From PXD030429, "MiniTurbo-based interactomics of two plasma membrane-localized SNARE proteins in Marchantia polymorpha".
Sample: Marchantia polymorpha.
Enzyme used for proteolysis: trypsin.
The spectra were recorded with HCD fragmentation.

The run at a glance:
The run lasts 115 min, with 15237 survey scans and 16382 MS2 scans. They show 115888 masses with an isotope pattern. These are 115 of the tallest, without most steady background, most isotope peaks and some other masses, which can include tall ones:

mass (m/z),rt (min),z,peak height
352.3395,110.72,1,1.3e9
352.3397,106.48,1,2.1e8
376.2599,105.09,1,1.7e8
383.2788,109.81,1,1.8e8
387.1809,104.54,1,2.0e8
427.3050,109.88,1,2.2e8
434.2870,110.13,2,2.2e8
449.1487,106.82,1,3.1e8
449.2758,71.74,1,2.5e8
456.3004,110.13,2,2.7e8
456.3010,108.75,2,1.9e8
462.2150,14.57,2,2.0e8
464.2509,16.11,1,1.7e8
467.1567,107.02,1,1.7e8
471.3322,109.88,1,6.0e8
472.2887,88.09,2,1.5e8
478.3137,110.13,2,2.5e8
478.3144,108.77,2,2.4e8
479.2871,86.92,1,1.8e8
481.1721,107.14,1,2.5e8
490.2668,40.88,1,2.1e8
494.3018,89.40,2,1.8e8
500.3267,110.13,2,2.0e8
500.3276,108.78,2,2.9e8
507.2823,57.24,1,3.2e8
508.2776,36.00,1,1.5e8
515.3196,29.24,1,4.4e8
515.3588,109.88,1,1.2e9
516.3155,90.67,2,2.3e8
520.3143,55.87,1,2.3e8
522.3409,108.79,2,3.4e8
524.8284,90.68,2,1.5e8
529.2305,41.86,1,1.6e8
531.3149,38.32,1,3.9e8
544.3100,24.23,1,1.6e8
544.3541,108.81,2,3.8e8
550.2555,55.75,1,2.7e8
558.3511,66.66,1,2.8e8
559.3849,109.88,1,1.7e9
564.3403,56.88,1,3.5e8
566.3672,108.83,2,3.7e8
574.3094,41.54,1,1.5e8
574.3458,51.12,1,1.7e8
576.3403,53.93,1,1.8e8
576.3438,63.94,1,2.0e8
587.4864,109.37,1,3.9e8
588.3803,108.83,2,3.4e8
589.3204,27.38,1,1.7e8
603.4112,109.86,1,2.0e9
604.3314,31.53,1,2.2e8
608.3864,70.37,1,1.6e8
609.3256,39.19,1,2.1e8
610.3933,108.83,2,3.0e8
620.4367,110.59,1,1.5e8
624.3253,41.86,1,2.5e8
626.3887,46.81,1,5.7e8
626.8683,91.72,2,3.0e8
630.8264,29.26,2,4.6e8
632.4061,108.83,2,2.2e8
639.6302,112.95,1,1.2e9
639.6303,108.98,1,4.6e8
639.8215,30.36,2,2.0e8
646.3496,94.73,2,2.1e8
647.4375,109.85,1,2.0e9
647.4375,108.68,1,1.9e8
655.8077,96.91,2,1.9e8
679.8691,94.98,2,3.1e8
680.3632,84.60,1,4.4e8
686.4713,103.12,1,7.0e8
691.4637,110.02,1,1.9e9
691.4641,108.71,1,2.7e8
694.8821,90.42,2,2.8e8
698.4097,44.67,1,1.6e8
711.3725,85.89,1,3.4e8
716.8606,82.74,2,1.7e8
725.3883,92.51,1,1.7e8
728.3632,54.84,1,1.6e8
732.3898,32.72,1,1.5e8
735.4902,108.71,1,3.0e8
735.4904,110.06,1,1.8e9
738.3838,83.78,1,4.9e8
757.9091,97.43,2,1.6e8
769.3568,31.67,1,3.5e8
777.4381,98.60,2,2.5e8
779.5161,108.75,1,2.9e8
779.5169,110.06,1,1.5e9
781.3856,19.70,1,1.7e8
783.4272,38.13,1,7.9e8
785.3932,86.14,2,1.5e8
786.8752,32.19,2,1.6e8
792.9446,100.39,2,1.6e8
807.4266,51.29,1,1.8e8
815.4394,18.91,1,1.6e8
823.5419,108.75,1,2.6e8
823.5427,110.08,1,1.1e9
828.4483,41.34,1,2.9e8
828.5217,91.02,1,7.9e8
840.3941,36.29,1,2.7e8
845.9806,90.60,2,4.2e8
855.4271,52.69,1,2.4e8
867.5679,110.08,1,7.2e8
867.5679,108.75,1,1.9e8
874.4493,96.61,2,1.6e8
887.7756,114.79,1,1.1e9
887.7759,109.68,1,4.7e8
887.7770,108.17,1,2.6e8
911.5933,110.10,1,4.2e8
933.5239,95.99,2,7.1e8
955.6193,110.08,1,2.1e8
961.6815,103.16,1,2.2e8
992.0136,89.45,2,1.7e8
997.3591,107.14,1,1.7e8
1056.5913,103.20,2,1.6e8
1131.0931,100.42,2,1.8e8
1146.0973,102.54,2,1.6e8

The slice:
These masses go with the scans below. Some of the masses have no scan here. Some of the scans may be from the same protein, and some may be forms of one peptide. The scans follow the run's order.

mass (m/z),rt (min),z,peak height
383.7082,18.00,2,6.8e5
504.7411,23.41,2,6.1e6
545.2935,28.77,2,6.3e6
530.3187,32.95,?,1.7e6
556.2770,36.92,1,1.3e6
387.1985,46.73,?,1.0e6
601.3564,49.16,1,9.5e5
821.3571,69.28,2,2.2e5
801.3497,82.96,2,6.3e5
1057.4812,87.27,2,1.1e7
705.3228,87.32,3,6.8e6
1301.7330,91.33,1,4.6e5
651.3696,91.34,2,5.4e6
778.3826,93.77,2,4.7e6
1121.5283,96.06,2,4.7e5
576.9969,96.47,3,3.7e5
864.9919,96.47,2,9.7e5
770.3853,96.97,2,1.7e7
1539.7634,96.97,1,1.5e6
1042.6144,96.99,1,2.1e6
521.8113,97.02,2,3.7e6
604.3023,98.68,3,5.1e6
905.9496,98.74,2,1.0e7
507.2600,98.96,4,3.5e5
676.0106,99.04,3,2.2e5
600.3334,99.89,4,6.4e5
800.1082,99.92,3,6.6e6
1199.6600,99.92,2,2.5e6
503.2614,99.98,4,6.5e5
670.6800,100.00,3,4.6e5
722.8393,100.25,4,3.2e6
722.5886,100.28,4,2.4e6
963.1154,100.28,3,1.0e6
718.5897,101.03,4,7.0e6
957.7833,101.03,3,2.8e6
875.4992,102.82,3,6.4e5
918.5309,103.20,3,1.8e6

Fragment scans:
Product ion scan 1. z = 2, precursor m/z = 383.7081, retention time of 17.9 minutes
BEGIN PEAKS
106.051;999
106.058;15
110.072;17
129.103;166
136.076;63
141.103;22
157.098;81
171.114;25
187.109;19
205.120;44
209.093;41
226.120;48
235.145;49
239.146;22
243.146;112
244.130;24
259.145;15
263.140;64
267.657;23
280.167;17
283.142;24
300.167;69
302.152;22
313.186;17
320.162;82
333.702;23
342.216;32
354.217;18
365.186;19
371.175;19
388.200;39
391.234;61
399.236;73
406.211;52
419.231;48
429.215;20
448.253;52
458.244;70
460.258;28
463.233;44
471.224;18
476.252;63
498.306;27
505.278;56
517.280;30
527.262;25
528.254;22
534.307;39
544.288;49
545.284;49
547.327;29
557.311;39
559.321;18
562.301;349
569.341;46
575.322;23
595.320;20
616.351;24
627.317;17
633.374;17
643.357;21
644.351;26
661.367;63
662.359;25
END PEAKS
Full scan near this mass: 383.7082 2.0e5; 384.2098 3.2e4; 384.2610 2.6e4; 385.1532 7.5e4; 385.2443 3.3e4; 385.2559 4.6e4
Peptide matches:
1. NKYVGVS [95%]
Source protein: D-3-phosphoglycerate dehydrogenase (MARPO_0030s0029, A0A2R6X868)
Interpreted peaks: 106.051: y1, 129.103: int. VG-CO, 136.076: Y immonium, 157.098: int. VG, 187.109: y2-H2O, 205.120: y2, 226.120: b2-NH3, 235.145: int. YV-CO, 243.146: b2, 244.130: y3-H2O, 263.140: int. YV, 320.162: int. YVG, 388.200: b3-H2O, 391.234: int. KYV, 406.211: b3, 419.231: int. YVGV, 505.278: b4, 534.307: a5, 544.288: b5-H2O, 562.301: b5, 633.374: a6, 643.357: b6-H2O, 644.351: b6-NH3, 661.367: b6

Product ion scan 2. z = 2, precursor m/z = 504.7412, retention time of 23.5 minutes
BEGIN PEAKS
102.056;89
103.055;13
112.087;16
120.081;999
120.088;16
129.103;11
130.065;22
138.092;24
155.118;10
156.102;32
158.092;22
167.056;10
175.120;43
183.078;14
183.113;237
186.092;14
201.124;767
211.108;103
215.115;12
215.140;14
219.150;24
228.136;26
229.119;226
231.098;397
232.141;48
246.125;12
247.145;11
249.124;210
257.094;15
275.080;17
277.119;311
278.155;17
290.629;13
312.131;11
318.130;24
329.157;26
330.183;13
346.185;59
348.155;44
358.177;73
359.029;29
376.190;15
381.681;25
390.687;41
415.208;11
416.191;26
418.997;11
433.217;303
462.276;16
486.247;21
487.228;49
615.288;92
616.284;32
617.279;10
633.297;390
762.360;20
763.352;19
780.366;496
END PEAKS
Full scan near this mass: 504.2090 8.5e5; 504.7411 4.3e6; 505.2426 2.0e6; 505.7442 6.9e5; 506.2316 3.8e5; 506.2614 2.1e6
Peptide matches:
1. EVFEASNGR [99%]
Source protein: D-3-phosphoglycerate dehydrogenase (MARPO_0030s0029, A0A2R6X868)
Interpreted peaks: 102.056: a1, 112.087: R-NH3 immonium, 120.081: F immonium, 158.092: y1-NH3, 175.120: y1, 201.124: a2, 211.108: b2-H2O, 215.115: y2-NH3, 219.150: int. VF-CO, 229.119: b2, 232.141: y2, 247.145: int. VF, 249.124: int. FE-CO, 277.119: int. FE, 329.157: y3-NH3, 346.185: y3, 348.155: int. FEA, 358.177: b3-H2O, 376.190: b3, 381.681: y7-H2O 2+, 390.687: y7 2+, 415.208: y4-H2O, 416.191: y4-NH3, 433.217: y4, 486.247: y5-H2O, 615.288: y6-H2O, 633.297: y6, 762.360: y7-H2O, 780.366: y7

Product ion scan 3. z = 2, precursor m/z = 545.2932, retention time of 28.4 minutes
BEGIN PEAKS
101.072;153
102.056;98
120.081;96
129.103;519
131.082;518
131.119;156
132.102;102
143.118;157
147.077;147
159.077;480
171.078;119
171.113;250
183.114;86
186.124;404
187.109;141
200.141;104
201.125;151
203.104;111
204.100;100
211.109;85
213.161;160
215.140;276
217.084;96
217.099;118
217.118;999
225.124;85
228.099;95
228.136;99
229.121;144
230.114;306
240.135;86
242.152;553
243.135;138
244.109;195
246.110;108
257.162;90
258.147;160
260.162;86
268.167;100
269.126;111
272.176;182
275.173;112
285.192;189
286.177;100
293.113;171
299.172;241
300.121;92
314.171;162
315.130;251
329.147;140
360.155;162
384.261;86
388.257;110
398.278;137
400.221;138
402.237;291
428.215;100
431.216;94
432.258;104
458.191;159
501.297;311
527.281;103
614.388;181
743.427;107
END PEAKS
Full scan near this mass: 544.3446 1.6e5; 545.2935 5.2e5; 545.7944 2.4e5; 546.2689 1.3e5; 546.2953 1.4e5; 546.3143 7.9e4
Peptide matches:
1. SASTEIVGKPT [99%]
Source protein: D-3-phosphoglycerate dehydrogenase (MARPO_0030s0029, A0A2R6X868)
Interpreted peaks: 102.056: y1-H2O, 131.082: a2, 159.077: b2, 217.118: y2, 228.099: b3-H2O, 242.152: y5-H2O 2+, 246.110: b3, 285.192: int. VGK, 329.147: b4-H2O, 398.278: int. IVGK, 402.237: y4, 431.216: int. STEI, 458.191: b5-H2O, 501.297: y5, 614.388: y6, 743.427: y7

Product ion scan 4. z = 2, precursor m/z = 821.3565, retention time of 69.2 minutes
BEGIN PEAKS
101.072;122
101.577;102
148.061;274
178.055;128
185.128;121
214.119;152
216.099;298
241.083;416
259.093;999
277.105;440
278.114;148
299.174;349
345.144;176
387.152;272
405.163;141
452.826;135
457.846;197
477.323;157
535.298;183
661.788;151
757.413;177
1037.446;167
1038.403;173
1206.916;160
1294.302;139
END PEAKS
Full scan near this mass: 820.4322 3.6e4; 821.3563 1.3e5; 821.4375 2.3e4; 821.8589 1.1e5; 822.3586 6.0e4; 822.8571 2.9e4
Peptide matches:
1. IANVDC(cam)SYNLSQEE [90%]
Source protein: D-3-phosphoglycerate dehydrogenase (MARPO_0030s0029, A0A2R6X868)
Interpreted peaks: 101.072: Q immonium, 148.061: y1, 185.128: b2, 214.119: int. NV, 216.099: int. SQ, 259.093: y2-H2O, 277.105: y2, 278.114: int. YN, 299.174: b3, 345.144: int. SQE, 387.152: y3-H2O, 405.163: y3, 1037.446: b9

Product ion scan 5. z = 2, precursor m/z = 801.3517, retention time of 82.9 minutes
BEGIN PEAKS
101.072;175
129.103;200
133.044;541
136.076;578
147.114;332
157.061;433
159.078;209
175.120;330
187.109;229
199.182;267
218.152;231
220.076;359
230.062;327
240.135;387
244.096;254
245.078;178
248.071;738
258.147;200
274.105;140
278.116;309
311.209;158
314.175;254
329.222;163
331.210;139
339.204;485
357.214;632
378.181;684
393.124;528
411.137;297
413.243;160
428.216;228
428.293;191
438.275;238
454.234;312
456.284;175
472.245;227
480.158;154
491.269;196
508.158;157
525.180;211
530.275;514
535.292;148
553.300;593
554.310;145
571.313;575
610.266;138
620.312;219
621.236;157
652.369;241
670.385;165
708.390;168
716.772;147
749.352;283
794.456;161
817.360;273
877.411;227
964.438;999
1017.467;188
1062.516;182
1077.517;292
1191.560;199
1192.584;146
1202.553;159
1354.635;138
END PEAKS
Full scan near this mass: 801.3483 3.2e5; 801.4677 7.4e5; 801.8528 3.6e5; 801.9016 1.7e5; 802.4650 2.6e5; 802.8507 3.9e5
Peptide matches:
1. C(cam)SYNLSQEELC(cam)AK [99%]
Source protein: D-3-phosphoglycerate dehydrogenase (MARPO_0030s0029, A0A2R6X868)
Interpreted peaks: 101.072: Q immonium, 129.103: y1-H2O, 133.044: a1, 136.076: Y immonium, 147.114: y1, 218.152: y2, 220.076: a2, 230.062: b2-H2O, 248.071: b2, 278.116: int. YN, 378.181: y3, 393.124: b3-H2O, 411.137: b3, 491.269: y4, 508.158: b4-NH3, 525.180: b4, 620.312: y5, 621.236: b5-NH3, 749.352: y6, 877.411: y7, 964.438: y8, 1077.517: y9, 1191.560: y10, 1354.635: y11

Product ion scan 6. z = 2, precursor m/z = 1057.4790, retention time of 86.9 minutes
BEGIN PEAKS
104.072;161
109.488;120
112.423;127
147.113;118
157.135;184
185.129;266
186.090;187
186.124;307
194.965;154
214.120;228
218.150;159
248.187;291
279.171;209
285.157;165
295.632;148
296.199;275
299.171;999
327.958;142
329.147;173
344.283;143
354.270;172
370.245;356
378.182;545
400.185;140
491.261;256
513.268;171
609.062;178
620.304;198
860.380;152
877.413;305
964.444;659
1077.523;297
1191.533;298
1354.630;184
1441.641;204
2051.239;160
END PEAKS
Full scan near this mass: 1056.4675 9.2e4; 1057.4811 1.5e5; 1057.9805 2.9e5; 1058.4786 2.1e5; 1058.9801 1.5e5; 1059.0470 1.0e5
Against scan 4, this peptide measures about 472.24 Da heavier. Recurring here: scan 4's b2 and b3. Moved by the same mass: scan 4's y1 to 620.304 (y5 here), y3 to 877.413 (y7 here).
Peptide matches:
1. IANVDC(cam)SYNLSQEELC(cam)AK [99%]
Source protein: D-3-phosphoglycerate dehydrogenase (MARPO_0030s0029, A0A2R6X868)
Interpreted peaks: 147.113: y1, 157.135: a2, 185.129: b2, 186.124: int. NV-CO, 214.120: int. NV, 218.150: y2, 285.157: int. ANV, 299.171: b3, 329.147: int. NVD, 378.182: y3, 400.185: int. ANVD, 491.261: y4, 513.268: b5, 620.304: y5, 860.380: y7-NH3, 877.413: y7, 964.444: y8, 1077.523: y9, 1354.630: y11, 1441.641: y12

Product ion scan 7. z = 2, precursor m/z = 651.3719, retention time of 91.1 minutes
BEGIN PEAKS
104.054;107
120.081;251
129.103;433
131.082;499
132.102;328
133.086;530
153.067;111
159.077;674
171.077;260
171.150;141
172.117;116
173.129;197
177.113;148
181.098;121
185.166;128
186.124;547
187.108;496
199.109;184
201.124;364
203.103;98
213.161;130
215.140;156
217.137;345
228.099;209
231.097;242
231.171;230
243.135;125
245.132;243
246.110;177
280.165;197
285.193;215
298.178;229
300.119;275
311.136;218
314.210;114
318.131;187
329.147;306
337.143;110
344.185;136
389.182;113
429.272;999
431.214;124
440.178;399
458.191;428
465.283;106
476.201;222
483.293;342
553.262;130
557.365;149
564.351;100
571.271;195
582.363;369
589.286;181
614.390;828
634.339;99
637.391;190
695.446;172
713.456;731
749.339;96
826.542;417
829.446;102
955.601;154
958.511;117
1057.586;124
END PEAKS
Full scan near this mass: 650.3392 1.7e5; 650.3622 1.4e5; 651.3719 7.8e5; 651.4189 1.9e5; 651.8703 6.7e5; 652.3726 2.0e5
Compared with scan 3, the neutral mass is about 212.16 Da heavier. Shared peaks include that scan's b2 and b3. Shifted by that mass: that scan's y2 to 429.272 (y4 here), y4 to 614.390 (y6 here), y5 to 713.456 (y7 here), y6 to 826.542 (y8 here).
Peptide matches:
1. SASTEIVGKPTVL [99%]
Source protein: D-3-phosphoglycerate dehydrogenase (MARPO_0030s0029, A0A2R6X868)
Interpreted peaks: 131.082: a2, 132.102: y1, 159.077: b2, 173.129: int. TV-CO, 181.098: int. PT-H2O, 186.124: int. GK, 199.109: int. PT, 201.124: int. TV, 203.103: int. TE-CO, 213.161: y2-H2O, 215.140: int. EI-CO, 228.099: b3-H2O, 231.097: int. TE, 231.171: y2, 243.135: int. EI, 246.110: b3, 280.165: int. PTV-H2O, 285.193: int. VGK, 298.178: int. PTV, 300.119: int. STE-H2O, 314.210: y3-H2O, 318.131: int. STE, 329.147: b4-H2O, 344.185: int. TEI, 429.272: y4, 431.214: int. STEI, 458.191: b5-H2O, 476.201: b5, 557.365: y5, 571.271: b6-H2O, 589.286: b6, 614.390: y6, 695.446: y7-H2O, 713.456: y7, 826.542: y8

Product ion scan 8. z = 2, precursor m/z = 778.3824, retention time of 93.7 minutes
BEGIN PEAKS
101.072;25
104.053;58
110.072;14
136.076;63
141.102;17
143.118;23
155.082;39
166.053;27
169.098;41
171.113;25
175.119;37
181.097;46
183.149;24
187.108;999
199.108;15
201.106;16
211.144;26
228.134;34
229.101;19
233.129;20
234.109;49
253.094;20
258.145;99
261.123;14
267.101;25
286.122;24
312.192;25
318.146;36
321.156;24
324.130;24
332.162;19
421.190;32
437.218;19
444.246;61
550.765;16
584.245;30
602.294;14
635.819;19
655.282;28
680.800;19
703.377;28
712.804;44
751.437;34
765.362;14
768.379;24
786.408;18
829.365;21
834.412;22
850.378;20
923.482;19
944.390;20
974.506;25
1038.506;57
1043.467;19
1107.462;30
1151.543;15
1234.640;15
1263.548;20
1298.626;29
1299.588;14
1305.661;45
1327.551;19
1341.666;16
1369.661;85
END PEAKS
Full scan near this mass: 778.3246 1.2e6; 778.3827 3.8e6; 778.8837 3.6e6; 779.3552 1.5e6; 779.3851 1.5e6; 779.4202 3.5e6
Peptide matches:
1. GLGM(ox)QVIAHDPYAPA [99%]
Source protein: D-3-phosphoglycerate dehydrogenase (MARPO_0030s0029, A0A2R6X868)
Interpreted peaks: 101.072: Q immonium, 104.053: M immonium, 110.072: H immonium, 136.076: Y immonium, 143.118: a2, 169.098: y2-H2O, 171.113: b2, 187.108: y2, 228.134: b3, 233.129: int. PY-CO, 253.094: int. HD, 258.145: y3, 261.123: int. PY, 324.130: int. AHD, 332.162: int. PYA, 437.218: int. IAHD, 602.294: b6, 923.482: b9, 974.506: b10-CH4SO, 1038.506: b10, 1298.626: b12, 1305.661: b13-CH4SO, 1341.666: a13, 1369.661: b13

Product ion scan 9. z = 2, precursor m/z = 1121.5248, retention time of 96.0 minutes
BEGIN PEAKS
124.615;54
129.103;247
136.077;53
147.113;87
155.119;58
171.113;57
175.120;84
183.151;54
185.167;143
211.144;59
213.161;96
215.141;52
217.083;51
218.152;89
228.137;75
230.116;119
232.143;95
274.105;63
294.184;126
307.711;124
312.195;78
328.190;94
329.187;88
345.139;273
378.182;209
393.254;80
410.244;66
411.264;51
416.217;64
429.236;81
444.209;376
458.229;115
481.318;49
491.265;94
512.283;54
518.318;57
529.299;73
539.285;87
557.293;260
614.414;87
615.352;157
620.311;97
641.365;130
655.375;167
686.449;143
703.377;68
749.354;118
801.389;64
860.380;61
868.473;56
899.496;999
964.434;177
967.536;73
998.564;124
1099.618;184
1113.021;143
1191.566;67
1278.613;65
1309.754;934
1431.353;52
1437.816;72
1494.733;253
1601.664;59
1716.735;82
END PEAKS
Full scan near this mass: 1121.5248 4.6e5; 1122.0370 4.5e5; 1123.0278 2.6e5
Compared with scan 6, this peptide measures about 128.09 Da heavier. Recurring here: scan 6's y1, y2, y3, y4, y5 and y8. Shifted by that mass: that scan's b5 to 641.365 (b6 here).
Peptide matches:
1. KIANVDC(cam)SYNLSQEELC(cam)AK [99%]
Source protein: D-3-phosphoglycerate dehydrogenase (MARPO_0030s0029, A0A2R6X868)
Interpreted peaks: 129.103: y1-H2O, 136.077: Y immonium, 147.113: y1, 218.152: y2, 378.182: y3, 410.244: b4-NH3, 491.265: y4, 620.311: y5, 641.365: b6, 749.354: y6, 801.389: b7, 860.380: y7-NH3, 964.434: y8, 1113.021: parent-NH3 2+, 1191.566: y10, 1278.613: b11, 1601.664: y13, 1716.735: y14

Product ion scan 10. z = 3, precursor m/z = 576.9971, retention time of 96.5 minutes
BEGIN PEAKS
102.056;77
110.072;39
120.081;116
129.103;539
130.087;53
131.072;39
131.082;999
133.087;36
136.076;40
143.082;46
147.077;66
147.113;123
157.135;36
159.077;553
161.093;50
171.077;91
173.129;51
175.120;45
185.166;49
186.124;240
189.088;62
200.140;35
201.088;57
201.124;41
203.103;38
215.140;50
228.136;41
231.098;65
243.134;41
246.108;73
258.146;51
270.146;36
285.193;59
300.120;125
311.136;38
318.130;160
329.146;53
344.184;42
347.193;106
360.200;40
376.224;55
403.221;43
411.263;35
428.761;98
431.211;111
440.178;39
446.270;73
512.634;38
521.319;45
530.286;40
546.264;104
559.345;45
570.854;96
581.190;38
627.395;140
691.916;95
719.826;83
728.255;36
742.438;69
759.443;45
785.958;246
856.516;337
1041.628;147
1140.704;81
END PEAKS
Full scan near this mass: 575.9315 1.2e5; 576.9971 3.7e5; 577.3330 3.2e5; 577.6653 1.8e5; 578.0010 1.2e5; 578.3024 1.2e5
Relative to scan 7, the neutral mass is about 427.24 Da heavier. Recurring here: that scan's b2 and b3. Moved by the same mass: that scan's y1 to 559.345 (y5 here), y4 to 856.516 (y8 here), y6 to 1041.628 (y10 here), y7 to 1140.704 (y11 here).
Peptide matches:
1. SASTEIVGKPTVLVAEK [99%]
Source protein: D-3-phosphoglycerate dehydrogenase (MARPO_0030s0029, A0A2R6X868)
Interpreted peaks: 102.056: E immonium, 129.103: y1-H2O, 130.087: y1-NH3, 131.082: a2, 147.113: y1, 159.077: b2, 161.093: int. ST-CO, 171.077: int. ST-H2O, 173.129: int. TV-CO, 186.124: int. GK, 189.088: int. ST, 201.088: int. AE, 201.124: int. TV, 203.103: int. TE-CO, 215.140: int. EI-CO, 231.098: int. TE, 243.134: int. EI, 246.108: b3, 258.146: y2-H2O, 285.193: int. VGK, 300.120: int. STE-H2O, 318.130: int. STE, 329.146: b4-H2O, 344.184: int. TEI, 347.193: y3, 411.263: int. PTVL, 428.761: y8 2+, 431.211: int. STEI, 521.319: y10 2+, 559.345: y5, 570.854: y11 2+, 627.395: y12 2+, 691.916: y13 2+, 742.438: y14 2+, 785.958: y15 2+, 856.516: y8, 1041.628: y10, 1140.704: y11

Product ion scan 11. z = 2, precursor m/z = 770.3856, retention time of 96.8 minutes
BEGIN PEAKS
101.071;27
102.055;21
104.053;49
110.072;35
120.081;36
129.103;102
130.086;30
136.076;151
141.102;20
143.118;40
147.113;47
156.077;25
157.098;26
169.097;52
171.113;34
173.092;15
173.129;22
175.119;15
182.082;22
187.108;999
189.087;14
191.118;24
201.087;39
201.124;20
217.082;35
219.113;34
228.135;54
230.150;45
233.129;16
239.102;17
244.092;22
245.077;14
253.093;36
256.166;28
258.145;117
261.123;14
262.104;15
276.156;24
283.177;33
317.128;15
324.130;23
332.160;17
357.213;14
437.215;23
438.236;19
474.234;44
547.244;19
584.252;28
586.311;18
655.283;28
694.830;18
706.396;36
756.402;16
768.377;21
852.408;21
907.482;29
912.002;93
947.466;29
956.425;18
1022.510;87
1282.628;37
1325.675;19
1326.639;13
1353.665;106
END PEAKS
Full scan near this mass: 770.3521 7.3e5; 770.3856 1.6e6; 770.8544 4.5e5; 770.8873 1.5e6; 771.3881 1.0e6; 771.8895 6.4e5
Compared with scan 8, the neutral mass is about 15.99 Da lighter. Recurring here: that scan's b2, b3, y2 and y3. Moved by the same mass: that scan's b9 to 907.482, b10 to 1022.510, b12 to 1282.628, b13 to 1353.665.
Peptide matches:
1. GLGMQVIAHDPYAPA [99%]
Source protein: D-3-phosphoglycerate dehydrogenase (MARPO_0030s0029, A0A2R6X868)
Interpreted peaks: 101.071: Q immonium, 104.053: M immonium, 110.072: H immonium, 136.076: Y immonium, 143.118: a2, 169.097: y2-H2O, 171.113: b2, 187.108: y2, 228.135: b3, 233.129: int. PY-CO, 253.093: int. HD, 258.145: y3, 261.123: int. PY, 317.128: int. GMQ, 324.130: int. AHD, 332.160: int. PYA, 437.215: int. IAHD, 907.482: b9, 1022.510: b10, 1282.628: b12, 1325.675: a13, 1353.665: b13

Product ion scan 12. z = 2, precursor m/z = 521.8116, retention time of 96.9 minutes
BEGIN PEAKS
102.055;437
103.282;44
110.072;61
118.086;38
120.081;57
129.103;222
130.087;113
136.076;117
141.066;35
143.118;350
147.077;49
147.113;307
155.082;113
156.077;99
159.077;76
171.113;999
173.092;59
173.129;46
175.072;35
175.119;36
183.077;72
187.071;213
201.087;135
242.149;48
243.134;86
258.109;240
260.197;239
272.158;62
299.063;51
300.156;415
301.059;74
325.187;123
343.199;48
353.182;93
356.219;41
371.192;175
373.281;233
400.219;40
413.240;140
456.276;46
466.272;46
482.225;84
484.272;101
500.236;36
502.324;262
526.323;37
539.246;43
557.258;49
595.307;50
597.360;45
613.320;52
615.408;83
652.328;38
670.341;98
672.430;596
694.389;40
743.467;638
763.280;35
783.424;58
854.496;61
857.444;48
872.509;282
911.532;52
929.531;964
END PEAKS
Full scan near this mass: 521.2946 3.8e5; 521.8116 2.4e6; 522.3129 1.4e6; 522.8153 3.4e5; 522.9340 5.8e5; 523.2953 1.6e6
Peptide matches:
1. LGEAGLELLK [99%]
Source protein: D-3-phosphoglycerate dehydrogenase (MARPO_0030s0029, A0A2R6X868)
Interpreted peaks: 102.055: E immonium, 129.103: y1-H2O, 130.087: y1-NH3, 143.118: a2, 147.113: y1, 159.077: int. GE-CO, 171.113: b2, 173.092: int. EA-CO, 183.077: int. EA-H2O, 187.071: int. GE, 201.087: int. EA, 242.149: int. AGL, 243.134: int. LE, 258.109: int. GEA, 260.197: y2, 272.158: a3, 300.156: b3, 343.199: a4, 353.182: b4-H2O, 356.219: int. LEL, 371.192: b4, 373.281: y3, 413.240: int. GLEL, 502.324: y4, 615.408: y5, 652.328: b7-H2O, 670.341: b7, 672.430: y6, 743.467: y7, 783.424: b8, 854.496: y8-H2O, 872.509: y8, 929.531: y9

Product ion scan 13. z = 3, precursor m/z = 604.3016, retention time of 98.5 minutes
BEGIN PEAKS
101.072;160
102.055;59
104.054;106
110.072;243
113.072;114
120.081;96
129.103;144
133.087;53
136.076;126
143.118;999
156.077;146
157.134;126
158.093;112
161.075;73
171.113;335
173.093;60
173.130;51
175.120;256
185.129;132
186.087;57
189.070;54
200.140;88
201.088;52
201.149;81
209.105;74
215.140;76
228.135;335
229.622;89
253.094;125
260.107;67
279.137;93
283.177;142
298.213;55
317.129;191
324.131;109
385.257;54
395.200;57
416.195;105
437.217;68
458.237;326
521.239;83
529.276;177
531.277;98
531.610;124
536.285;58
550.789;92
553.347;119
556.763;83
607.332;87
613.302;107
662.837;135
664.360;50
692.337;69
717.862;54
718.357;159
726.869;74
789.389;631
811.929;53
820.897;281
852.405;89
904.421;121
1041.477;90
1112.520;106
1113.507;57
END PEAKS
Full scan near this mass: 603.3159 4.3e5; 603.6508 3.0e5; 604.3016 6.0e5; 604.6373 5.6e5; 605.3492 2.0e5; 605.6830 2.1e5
Relative to scan 11, the neutral mass is about 271.13 Da heavier. Recurring here: that scan's b2 and b3. Moved by the same mass: that scan's y2 to 458.237 (y4 here), y3 to 529.276 (y5 here).
Peptide matches:
1. GLGMQVIAHDPYAPADR [99%]
Source protein: D-3-phosphoglycerate dehydrogenase (MARPO_0030s0029, A0A2R6X868)
Interpreted peaks: 101.072: Q immonium, 104.054: M immonium, 110.072: H immonium, 136.076: Y immonium, 143.118: a2, 157.134: int. IA-CO, 158.093: y1-NH3, 161.075: int. GM-CO, 171.113: b2, 175.120: y1, 185.129: int. IA, 189.070: int. GM, 200.140: a3, 209.105: int. AH, 228.135: b3, 229.622: y4 2+, 253.094: int. HD, 260.107: int. MQ, 317.129: int. GMQ, 324.131: int. AHD, 395.200: y7 2+, 416.195: int. GMQV, 437.217: int. IAHD, 458.237: y4, 521.239: y9 2+, 529.276: y5, 556.763: y10 2+, 613.302: y11 2+, 662.837: y12 2+, 692.337: y6, 717.862: y13-H2O 2+, 718.357: y13-NH3 2+, 726.869: y13 2+, 789.389: y7, 820.897: y15 2+, 904.421: y8, 1041.477: y9, 1112.520: y10

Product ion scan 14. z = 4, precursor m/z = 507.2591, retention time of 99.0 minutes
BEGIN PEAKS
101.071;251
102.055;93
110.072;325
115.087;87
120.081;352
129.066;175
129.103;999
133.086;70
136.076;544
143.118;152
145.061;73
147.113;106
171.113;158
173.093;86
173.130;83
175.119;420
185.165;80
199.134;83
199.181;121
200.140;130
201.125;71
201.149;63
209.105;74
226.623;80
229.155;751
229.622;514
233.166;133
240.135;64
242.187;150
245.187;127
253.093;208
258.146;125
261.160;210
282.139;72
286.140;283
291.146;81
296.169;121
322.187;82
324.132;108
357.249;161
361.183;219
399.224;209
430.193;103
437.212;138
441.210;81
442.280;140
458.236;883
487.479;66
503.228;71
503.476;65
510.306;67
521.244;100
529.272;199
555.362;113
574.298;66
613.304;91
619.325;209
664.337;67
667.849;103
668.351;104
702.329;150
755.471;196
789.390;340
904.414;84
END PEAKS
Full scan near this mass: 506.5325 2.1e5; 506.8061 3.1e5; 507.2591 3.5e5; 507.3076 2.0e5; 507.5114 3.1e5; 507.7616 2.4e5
Compared with scan 13, this peptide measures about 215.12 Da heavier. The peaks in common include that scan's y1, y4, y4 2+, y5, y7, y8, y9 2+ and y11 2+.
Peptide matches:
1. AKGLGM(ox)QVIAHDPYAPADR [99%]
Source protein: D-3-phosphoglycerate dehydrogenase (MARPO_0030s0029, A0A2R6X868)
Interpreted peaks: 101.071: Q immonium, 110.072: H immonium, 120.081: b3-H2O 2+, 136.076: Y immonium, 143.118: int. GL-CO, 171.113: int. GL, 175.119: y1, 200.140: b2, 209.105: int. AH, 229.622: y4 2+, 240.135: b3-NH3, 253.093: int. HD, 322.187: int. IAH, 324.132: int. AHD, 361.183: y3, 437.212: int. IAHD, 441.210: y4-NH3, 458.236: y4, 510.306: b6-CH4SO, 521.244: y9 2+, 529.272: y5, 574.298: b6, 613.304: y11 2+, 619.325: b12 2+, 667.849: b13 2+, 668.351: b13 2+ M+1, 789.390: y7, 904.414: y8

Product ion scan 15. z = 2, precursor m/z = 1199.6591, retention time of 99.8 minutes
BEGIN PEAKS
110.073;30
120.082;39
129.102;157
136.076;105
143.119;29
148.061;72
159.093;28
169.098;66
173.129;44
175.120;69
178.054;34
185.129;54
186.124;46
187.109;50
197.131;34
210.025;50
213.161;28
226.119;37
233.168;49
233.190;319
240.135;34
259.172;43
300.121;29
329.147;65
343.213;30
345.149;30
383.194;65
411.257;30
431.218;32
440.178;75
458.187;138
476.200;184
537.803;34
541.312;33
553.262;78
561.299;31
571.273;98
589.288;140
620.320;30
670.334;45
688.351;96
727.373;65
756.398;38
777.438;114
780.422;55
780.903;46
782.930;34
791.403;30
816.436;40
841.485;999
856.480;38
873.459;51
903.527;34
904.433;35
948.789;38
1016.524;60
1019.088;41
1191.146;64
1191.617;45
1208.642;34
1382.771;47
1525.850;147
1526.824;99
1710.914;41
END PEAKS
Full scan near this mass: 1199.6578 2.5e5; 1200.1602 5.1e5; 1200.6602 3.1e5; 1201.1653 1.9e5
Against scan 10, the neutral mass is about 669.33 Da heavier. Shifted by that mass: scan 10's y1 to 816.436 (y8 here), y3 to 1016.524 (y10 here), y8 to 1525.850 (y15 here).
Peptide matches:
1. SASTEIVGKPTVLVAEKLGEAGLE [90%]
Source protein: D-3-phosphoglycerate dehydrogenase (MARPO_0030s0029, A0A2R6X868)
Interpreted peaks: 148.061: y1, 329.147: b4-H2O, 411.257: int. PTVL, 458.187: b5-H2O, 476.200: b5, 571.273: b6-H2O, 589.288: b6, 670.334: b7-H2O, 688.351: b7, 727.373: b8-H2O, 782.930: b16-H2O 2+, 816.436: y8, 873.459: b9, 903.527: b18-H2O 2+, 1016.524: y10, 1191.146: parent-NH3 2+, 1382.771: b14, 1525.850: y15

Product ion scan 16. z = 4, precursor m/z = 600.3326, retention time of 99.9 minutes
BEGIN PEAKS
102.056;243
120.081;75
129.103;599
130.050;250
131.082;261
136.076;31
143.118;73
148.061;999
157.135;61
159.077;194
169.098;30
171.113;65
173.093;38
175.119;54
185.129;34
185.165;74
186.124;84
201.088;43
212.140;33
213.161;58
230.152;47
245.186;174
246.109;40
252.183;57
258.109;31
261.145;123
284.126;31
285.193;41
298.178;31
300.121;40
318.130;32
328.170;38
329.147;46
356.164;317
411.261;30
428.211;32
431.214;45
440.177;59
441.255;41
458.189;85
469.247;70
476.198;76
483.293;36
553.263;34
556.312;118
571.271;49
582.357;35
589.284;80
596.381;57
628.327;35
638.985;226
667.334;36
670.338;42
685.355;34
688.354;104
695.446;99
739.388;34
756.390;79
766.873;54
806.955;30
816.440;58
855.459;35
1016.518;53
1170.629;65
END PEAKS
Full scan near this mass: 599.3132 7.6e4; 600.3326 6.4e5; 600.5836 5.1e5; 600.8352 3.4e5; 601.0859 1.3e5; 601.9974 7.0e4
Same neutral mass as scan 15, in a different charge state and at about the same time. The peaks in common include that scan's b5, b6, b7, y1, y8 and y10.
Peptide matches:
1. SASTEIVGKPTVLVAEKLGEAGLE [90%]
Source protein: D-3-phosphoglycerate dehydrogenase (MARPO_0030s0029, A0A2R6X868)
Interpreted peaks: 102.056: E immonium, 130.050: y1-H2O, 131.082: a2, 143.118: int. VA-CO, 148.061: y1, 159.077: b2, 171.113: int. VA, 173.093: int. AE-CO, 185.165: int. IV-CO, 186.124: int. GK, 201.088: int. AE, 213.161: int. IV, 246.109: b3, 258.109: int. GEA, 261.145: y2, 285.193: int. VGK, 298.178: int. PTV, 300.121: int. STE-H2O, 318.130: int. STE, 329.147: b4-H2O, 411.261: int. PTVL, 431.214: int. STEI, 458.189: b5-H2O, 476.198: b5, 571.271: b6-H2O, 589.284: b6, 670.338: b7-H2O, 688.354: b7, 816.440: y8, 855.459: b9-H2O, 1016.518: y10, 1170.629: b12

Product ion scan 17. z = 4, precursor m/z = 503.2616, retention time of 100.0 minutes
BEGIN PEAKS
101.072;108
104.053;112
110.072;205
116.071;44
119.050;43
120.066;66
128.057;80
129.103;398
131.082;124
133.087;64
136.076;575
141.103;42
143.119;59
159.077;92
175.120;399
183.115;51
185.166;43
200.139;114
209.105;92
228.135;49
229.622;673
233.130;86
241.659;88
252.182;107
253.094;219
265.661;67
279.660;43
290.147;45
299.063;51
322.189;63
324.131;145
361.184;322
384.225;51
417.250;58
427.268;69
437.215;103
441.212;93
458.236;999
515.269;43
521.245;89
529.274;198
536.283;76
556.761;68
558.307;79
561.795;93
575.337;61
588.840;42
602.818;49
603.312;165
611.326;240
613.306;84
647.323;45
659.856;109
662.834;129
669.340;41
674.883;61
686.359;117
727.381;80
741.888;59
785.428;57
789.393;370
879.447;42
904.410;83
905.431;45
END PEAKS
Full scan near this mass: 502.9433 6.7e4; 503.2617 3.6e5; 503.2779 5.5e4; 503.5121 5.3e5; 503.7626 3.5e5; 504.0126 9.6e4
Compared with scan 14, the neutral mass is about 15.99 Da lighter. The peaks in common include that scan's y3, y4, y4 2+, y5, y7, y8, y9 2+ and y11 2+. Moved by the same mass, divided by the ion's charge: that scan's b6 to 558.307, b12 2+ to 611.326, b13 2+ to 659.856.
Peptide matches:
1. AKGLGMQVIAHDPYAPADR [99%]
Source protein: D-3-phosphoglycerate dehydrogenase (MARPO_0030s0029, A0A2R6X868)
Interpreted peaks: 101.072: Q immonium, 104.053: M immonium, 110.072: H immonium, 136.076: Y immonium, 175.120: y1, 183.115: b2-NH3, 200.139: b2, 209.105: int. AH, 228.135: int. QV, 229.622: y4 2+, 253.094: int. HD, 279.660: b6 2+, 290.147: y2, 322.189: int. IAH, 324.131: int. AHD, 361.184: y3, 427.268: b5, 437.215: int. IAHD, 441.212: y4-NH3, 458.236: y4, 521.245: y9 2+, 529.274: y5, 556.761: y10 2+, 558.307: b6, 602.818: b12-NH3 2+, 611.326: b12 2+, 613.306: y11 2+, 659.856: b13 2+, 662.834: y12 2+, 669.340: b7-NH3, 686.359: b7, 785.428: b8, 789.393: y7, 904.410: y8

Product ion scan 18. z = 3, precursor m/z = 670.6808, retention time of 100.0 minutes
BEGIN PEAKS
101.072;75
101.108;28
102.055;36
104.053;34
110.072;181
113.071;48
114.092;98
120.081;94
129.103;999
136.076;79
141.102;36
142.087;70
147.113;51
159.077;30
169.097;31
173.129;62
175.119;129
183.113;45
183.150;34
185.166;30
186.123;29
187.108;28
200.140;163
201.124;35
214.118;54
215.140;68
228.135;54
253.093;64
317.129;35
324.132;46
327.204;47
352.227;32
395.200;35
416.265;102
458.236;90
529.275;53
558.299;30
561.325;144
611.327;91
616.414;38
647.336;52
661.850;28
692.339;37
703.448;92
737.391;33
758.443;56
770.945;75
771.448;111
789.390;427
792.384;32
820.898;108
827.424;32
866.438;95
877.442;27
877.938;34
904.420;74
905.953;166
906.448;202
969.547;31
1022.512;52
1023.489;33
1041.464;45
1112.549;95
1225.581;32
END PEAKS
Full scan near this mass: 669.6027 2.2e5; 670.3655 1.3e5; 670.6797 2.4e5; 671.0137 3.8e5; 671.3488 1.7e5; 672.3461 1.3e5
Same neutral mass as scan 17, at another charge and at about the same time. Shared peaks include scan 17's b2, b12 2+, y1, y4, y5, y7 and y8.
Peptide matches:
1. AKGLGMQVIAHDPYAPADR [99%]
Source protein: D-3-phosphoglycerate dehydrogenase (MARPO_0030s0029, A0A2R6X868)
Interpreted peaks: 101.072: Q immonium, 101.108: K immonium, 104.053: M immonium, 110.072: H immonium, 120.081: b3-H2O 2+, 136.076: Y immonium, 175.119: y1, 183.113: b2-NH3, 200.140: b2, 228.135: int. GLG, 317.129: int. GMQ, 324.132: int. AHD, 395.200: y7 2+, 458.236: y4, 529.275: y5, 611.327: b12 2+, 692.339: y6, 789.390: y7, 792.384: y14 2+, 820.898: y15 2+, 877.442: y16 2+, 877.938: y16 2+ M+1, 904.420: y8, 905.953: y17 2+, 906.448: y17 2+ M+1, 969.547: b10

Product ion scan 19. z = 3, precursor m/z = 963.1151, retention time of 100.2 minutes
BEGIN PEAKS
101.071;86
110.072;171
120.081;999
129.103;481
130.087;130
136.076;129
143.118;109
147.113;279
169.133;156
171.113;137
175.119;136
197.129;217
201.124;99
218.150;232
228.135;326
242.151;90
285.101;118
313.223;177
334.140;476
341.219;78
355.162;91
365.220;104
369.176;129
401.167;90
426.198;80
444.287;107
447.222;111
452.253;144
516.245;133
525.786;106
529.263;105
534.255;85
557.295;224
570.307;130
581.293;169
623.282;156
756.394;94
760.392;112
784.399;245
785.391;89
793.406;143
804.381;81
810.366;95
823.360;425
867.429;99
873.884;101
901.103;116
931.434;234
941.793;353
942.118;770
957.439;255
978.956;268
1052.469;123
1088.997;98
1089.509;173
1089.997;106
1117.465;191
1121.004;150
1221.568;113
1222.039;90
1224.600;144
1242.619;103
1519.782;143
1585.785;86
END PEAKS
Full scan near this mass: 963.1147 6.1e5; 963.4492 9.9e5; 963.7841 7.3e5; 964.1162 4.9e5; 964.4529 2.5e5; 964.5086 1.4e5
Peptide matches:
1. ADFISLHM(ox)PLTPSTDKC(cam)FNDESFAK [99%]
Source protein: D-3-phosphoglycerate dehydrogenase (MARPO_0030s0029, A0A2R6X868)
Interpreted peaks: 110.072: H immonium, 120.081: F immonium, 129.103: y1-H2O, 130.087: y1-NH3, 147.113: y1, 201.124: y2-NH3, 218.150: y2, 285.101: int. HM(ox), 334.140: b3, 365.220: y3, 401.167: int. PSTD, 447.222: b4, 452.253: y4, 516.245: b5-H2O, 529.263: int. PSTDK, 534.255: b5, 581.293: y5, 623.282: y10 2+, 784.399: b7, 810.366: y7, 823.360: y14 2+, 873.884: y15 2+, 931.434: b8, 957.439: y8, 978.956: y17 2+, 1052.469: y18 2+, 1088.997: y19-CH4SO 2+, 1117.465: y9, 1121.004: y19 2+, 1224.600: b11-H2O, 1242.619: b11

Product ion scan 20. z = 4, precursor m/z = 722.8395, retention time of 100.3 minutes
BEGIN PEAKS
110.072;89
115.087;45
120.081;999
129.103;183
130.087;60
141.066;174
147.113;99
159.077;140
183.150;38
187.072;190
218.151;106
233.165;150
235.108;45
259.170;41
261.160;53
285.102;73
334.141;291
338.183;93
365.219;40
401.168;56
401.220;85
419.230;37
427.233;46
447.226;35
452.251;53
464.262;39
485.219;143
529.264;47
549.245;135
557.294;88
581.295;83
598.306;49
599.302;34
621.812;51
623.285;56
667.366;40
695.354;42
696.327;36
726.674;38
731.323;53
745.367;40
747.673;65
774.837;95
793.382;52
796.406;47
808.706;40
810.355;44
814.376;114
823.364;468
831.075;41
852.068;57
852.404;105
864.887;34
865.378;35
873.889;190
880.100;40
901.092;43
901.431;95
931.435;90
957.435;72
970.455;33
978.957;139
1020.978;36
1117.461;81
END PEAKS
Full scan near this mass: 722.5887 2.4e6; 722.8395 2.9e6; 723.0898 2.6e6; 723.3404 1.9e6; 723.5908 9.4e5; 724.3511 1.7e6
Peptide matches:
1. ADFISLHM(ox)PLTPSTDKC(cam)FNDESFAK picked at isotope +1 [99%]
Source protein: D-3-phosphoglycerate dehydrogenase (MARPO_0030s0029, A0A2R6X868)
Interpreted peaks: 110.072: H immonium, 120.081: F immonium, 129.103: y1-H2O, 130.087: y1-NH3, 147.113: y1, 159.077: a2, 187.072: b2, 218.151: y2, 233.165: int. FI-CO, 235.108: int. SF, 261.160: int. FI, 285.102: int. HM(ox), 334.141: b3, 338.183: int. SLH, 365.219: y3, 401.168: int. PSTD, 419.230: a4, 447.226: b4, 452.251: y4, 485.219: int. SLHM(ox), 529.264: int. PSTDK, 549.245: y14 3+, 581.295: y5, 621.812: b11 2+, 623.285: y10 2+, 696.327: y6, 731.323: y12 2+, 747.673: y19 3+, 774.837: y13 2+, 814.376: y21 3+, 823.364: y14 2+, 852.068: y22 3+, 852.404: y22 3+ M+1, 864.887: y15-H2O 2+, 865.378: y15-NH3 2+, 873.889: y15 2+, 901.092: y23 3+, 901.431: y23 3+ M+1, 931.435: b8, 957.435: y8, 978.957: y17 2+, 1117.461: y9

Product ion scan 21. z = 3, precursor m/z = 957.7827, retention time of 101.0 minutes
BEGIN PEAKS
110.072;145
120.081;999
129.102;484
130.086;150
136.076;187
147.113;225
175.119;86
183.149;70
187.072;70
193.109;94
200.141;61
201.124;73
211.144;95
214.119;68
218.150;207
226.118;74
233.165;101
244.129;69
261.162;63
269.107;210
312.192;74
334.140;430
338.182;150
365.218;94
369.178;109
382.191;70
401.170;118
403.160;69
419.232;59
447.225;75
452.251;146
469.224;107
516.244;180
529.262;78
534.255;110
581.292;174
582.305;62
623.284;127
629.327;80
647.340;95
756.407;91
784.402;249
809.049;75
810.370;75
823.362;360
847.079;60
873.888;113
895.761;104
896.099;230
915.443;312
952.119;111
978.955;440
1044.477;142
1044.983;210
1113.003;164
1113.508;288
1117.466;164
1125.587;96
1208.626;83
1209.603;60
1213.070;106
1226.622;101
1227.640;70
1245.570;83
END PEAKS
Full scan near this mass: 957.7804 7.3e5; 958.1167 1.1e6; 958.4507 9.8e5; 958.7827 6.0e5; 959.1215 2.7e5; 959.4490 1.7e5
Against scan 19, this peptide measures about 16.00 Da lighter. Shared peaks include that scan's y4, y5, y7, y9, y10 2+, y14 2+, y15 2+ and y17 2+. Moved by the same mass, divided by the ion's charge: scan 19's b8 to 915.443, b11 to 1226.622, y18 2+ to 1044.477, y19 2+ to 1113.003.
Peptide matches:
1. ADFISLHMPLTPSTDKC(cam)FNDESFAK [99%]
Source protein: D-3-phosphoglycerate dehydrogenase (MARPO_0030s0029, A0A2R6X868)
Interpreted peaks: 110.072: H immonium, 120.081: F immonium, 129.102: y1-H2O, 130.086: y1-NH3, 147.113: y1, 183.149: int. PL-CO, 187.072: b2, 200.141: y2-H2O, 201.124: y2-NH3, 211.144: int. PL, 218.150: y2, 233.165: int. FI-CO, 244.129: int. DK, 261.162: int. FI, 269.107: int. HM, 312.192: int. PLT, 334.140: b3, 338.182: int. SLH, 365.218: y3, 382.191: int. LHM, 401.170: int. PSTD, 419.232: a4, 447.225: b4, 452.251: y4, 469.224: int. SLHM, 516.244: b5-H2O, 529.262: int. PSTDK, 534.255: b5, 581.292: y5, 623.284: y10 2+, 629.327: b6-H2O, 647.340: b6, 756.407: a7, 784.402: b7, 810.370: y7, 823.362: y14 2+, 873.888: y15 2+, 895.761: y23 3+, 896.099: y23 3+ M+1, 915.443: b8, 952.119: parent-NH3 3+, 978.955: y17 2+, 1044.477: y18 2+, 1044.983: y18 2+ M+1, 1113.003: y19 2+, 1113.508: y19 2+ M+1, 1117.466: y9, 1125.587: b10, 1208.626: b11-H2O, 1213.070: y21 2+, 1226.622: b11, 1245.570: y10

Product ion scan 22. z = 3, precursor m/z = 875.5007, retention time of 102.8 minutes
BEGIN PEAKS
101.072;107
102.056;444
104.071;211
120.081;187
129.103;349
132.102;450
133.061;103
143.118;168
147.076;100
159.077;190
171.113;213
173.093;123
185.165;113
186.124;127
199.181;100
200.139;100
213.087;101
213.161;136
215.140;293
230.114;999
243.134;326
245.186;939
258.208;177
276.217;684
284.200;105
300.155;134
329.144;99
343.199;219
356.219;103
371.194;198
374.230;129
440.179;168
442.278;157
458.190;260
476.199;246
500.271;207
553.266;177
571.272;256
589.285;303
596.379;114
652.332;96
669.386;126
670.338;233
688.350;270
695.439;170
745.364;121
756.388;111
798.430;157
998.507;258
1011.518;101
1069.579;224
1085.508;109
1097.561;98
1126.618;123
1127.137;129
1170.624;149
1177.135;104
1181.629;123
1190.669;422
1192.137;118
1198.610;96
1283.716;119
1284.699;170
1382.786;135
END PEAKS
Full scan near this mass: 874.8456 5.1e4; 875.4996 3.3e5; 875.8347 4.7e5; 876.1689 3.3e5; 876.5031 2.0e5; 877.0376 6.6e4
Compared with scan 15, this peptide measures about 226.18 Da heavier. Recurring here: that scan's b5, b6, b7 and b14. Moved by the same mass: that scan's y1 to 374.230 (y3 here).
Peptide matches:
1. SASTEIVGKPTVLVAEKLGEAGLELL [90%]
Source protein: D-3-phosphoglycerate dehydrogenase (MARPO_0030s0029, A0A2R6X868)
Interpreted peaks: 102.056: E immonium, 132.102: y1, 159.077: b2, 245.186: y2, 284.200: int. LVA, 300.155: int. VAE, 329.144: b4-H2O, 356.219: y3-H2O, 371.194: int. LGEA, 374.230: y3, 458.190: b5-H2O, 476.199: b5, 571.272: b6-H2O, 589.285: b6, 670.338: b7-H2O, 688.350: b7, 745.364: b8, 1069.579: b22 2+, 1170.624: b12, 1181.629: b24-H2O 2+, 1190.669: b24 2+, 1283.716: b13, 1382.786: b14

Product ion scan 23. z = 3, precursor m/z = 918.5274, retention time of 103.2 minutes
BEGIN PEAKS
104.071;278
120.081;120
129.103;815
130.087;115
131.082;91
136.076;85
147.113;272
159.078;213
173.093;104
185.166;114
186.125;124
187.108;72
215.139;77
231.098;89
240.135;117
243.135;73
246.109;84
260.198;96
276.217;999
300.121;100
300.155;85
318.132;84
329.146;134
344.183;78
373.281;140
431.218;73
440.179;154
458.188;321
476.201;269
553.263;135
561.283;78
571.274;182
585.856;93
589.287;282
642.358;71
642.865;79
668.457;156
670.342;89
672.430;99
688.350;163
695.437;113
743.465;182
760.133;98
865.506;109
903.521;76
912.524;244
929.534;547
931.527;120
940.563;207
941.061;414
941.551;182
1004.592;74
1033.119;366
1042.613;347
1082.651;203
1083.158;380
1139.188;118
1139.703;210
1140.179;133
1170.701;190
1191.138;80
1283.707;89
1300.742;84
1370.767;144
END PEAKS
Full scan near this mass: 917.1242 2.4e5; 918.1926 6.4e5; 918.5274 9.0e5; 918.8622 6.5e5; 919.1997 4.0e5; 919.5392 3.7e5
Peptide matches:
1. SASTEIVGKPTVLVAEKLGEAGLELLK picked at isotope +1 [99%]
Source protein: D-3-phosphoglycerate dehydrogenase (MARPO_0030s0029, A0A2R6X868)
Interpreted peaks: 129.103: y1-H2O, 130.087: y1-NH3, 131.082: a2, 147.113: y1, 159.078: b2, 186.125: int. GK, 215.139: int. EI-CO, 231.098: int. TE, 243.135: int. EI, 246.109: b3, 260.198: y2, 300.121: int. STE-H2O, 300.155: int. VAE, 318.132: int. STE, 329.146: b4-H2O, 344.183: int. TEI, 373.281: y3, 458.188: b5-H2O, 476.201: b5, 571.274: b6-H2O, 585.856: y11 2+, 589.287: b6, 642.358: b13 2+, 642.865: b13 2+ M+1, 670.342: b7-H2O, 672.430: y6, 688.350: b7, 743.465: y7, 865.506: y25 3+, 903.521: b18-H2O 2+, 912.524: b18 2+, 929.534: y9, 940.563: y18 2+, 941.061: y18 2+ M+1, 1004.592: y19 2+, 1033.119: y20 2+, 1042.613: y10, 1082.651: y21 2+, 1083.158: y21 2+ M+1, 1139.188: y22 2+, 1170.701: y11, 1283.707: b13, 1370.767: y13

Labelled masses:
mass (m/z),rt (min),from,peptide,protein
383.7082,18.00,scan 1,NKYVGVS,D-3-phosphoglycerate dehydrogenase (A0A2R6X868)
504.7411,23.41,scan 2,EVFEASNGR,D-3-phosphoglycerate dehydrogenase (A0A2R6X868)
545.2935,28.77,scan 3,SASTEIVGKPT,D-3-phosphoglycerate dehydrogenase (A0A2R6X868)
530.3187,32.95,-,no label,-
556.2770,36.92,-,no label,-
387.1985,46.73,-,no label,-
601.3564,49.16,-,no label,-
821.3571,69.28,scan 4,IANVDC(cam)SYNLSQEE,D-3-phosphoglycerate dehydrogenase (A0A2R6X868)
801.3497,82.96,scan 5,C(cam)SYNLSQEELC(cam)AK,D-3-phosphoglycerate dehydrogenase (A0A2R6X868)
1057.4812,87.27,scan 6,IANVDC(cam)SYNLSQEELC(cam)AK,D-3-phosphoglycerate dehydrogenase (A0A2R6X868)
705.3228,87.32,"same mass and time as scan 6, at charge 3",IANVDC(cam)SYNLSQEELC(cam)AK,D-3-phosphoglycerate dehydrogenase (A0A2R6X868)
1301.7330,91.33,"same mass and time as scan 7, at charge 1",SASTEIVGKPTVL,D-3-phosphoglycerate dehydrogenase (A0A2R6X868)
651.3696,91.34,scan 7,SASTEIVGKPTVL,D-3-phosphoglycerate dehydrogenase (A0A2R6X868)
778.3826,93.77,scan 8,GLGM(ox)QVIAHDPYAPA,D-3-phosphoglycerate dehydrogenase (A0A2R6X868)
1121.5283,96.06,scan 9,KIANVDC(cam)SYNLSQEELC(cam)AK,D-3-phosphoglycerate dehydrogenase (A0A2R6X868)
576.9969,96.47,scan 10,SASTEIVGKPTVLVAEK,D-3-phosphoglycerate dehydrogenase (A0A2R6X868)
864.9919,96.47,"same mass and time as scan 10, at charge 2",SASTEIVGKPTVLVAEK,D-3-phosphoglycerate dehydrogenase (A0A2R6X868)
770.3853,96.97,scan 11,GLGMQVIAHDPYAPA,D-3-phosphoglycerate dehydrogenase (A0A2R6X868)
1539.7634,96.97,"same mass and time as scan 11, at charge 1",GLGMQVIAHDPYAPA,D-3-phosphoglycerate dehydrogenase (A0A2R6X868)
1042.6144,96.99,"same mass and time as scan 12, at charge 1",LGEAGLELLK,D-3-phosphoglycerate dehydrogenase (A0A2R6X868)
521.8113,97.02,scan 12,LGEAGLELLK,D-3-phosphoglycerate dehydrogenase (A0A2R6X868)
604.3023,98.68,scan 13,GLGMQVIAHDPYAPADR,D-3-phosphoglycerate dehydrogenase (A0A2R6X868)
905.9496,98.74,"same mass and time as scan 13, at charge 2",GLGMQVIAHDPYAPADR,D-3-phosphoglycerate dehydrogenase (A0A2R6X868)
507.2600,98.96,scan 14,AKGLGM(ox)QVIAHDPYAPADR,D-3-phosphoglycerate dehydrogenase (A0A2R6X868)
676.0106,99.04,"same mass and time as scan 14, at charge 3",AKGLGM(ox)QVIAHDPYAPADR,D-3-phosphoglycerate dehydrogenase (A0A2R6X868)
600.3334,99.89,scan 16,SASTEIVGKPTVLVAEKLGEAGLE,D-3-phosphoglycerate dehydrogenase (A0A2R6X868)
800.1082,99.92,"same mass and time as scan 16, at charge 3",SASTEIVGKPTVLVAEKLGEAGLE,D-3-phosphoglycerate dehydrogenase (A0A2R6X868)
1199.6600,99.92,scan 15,SASTEIVGKPTVLVAEKLGEAGLE,D-3-phosphoglycerate dehydrogenase (A0A2R6X868)
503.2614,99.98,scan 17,AKGLGMQVIAHDPYAPADR,D-3-phosphoglycerate dehydrogenase (A0A2R6X868)
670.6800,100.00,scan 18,AKGLGMQVIAHDPYAPADR,D-3-phosphoglycerate dehydrogenase (A0A2R6X868)
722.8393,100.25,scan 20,ADFISLHM(ox)PLTPSTDKC(cam)FNDESFAK picked at isotope +1,D-3-phosphoglycerate dehydrogenase (A0A2R6X868)
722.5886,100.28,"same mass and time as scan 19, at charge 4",ADFISLHM(ox)PLTPSTDKC(cam)FNDESFAK,D-3-phosphoglycerate dehydrogenase (A0A2R6X868)
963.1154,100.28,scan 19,ADFISLHM(ox)PLTPSTDKC(cam)FNDESFAK,D-3-phosphoglycerate dehydrogenase (A0A2R6X868)
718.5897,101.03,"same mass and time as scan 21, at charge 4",ADFISLHMPLTPSTDKC(cam)FNDESFAK,D-3-phosphoglycerate dehydrogenase (A0A2R6X868)
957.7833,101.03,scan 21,ADFISLHMPLTPSTDKC(cam)FNDESFAK,D-3-phosphoglycerate dehydrogenase (A0A2R6X868)
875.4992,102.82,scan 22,SASTEIVGKPTVLVAEKLGEAGLELL,D-3-phosphoglycerate dehydrogenase (A0A2R6X868)
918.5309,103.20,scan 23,SASTEIVGKPTVLVAEKLGEAGLELLK picked at isotope +1,D-3-phosphoglycerate dehydrogenase (A0A2R6X868)

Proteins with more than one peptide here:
- Scans 1, 2, 3, 4, 5, 6, 7, 8, 9, 10, 11, 12, 13, 14, 15, 16, 17, 18, 19, 20, 21, 22 and 23: 17 peptides of D-3-phosphoglycerate dehydrogenase (MARPO_0030s0029, A0A2R6X868). These scans cover residues 81-126, 144-152, 219-225, 247-265 and 283-307 of its 630 residues.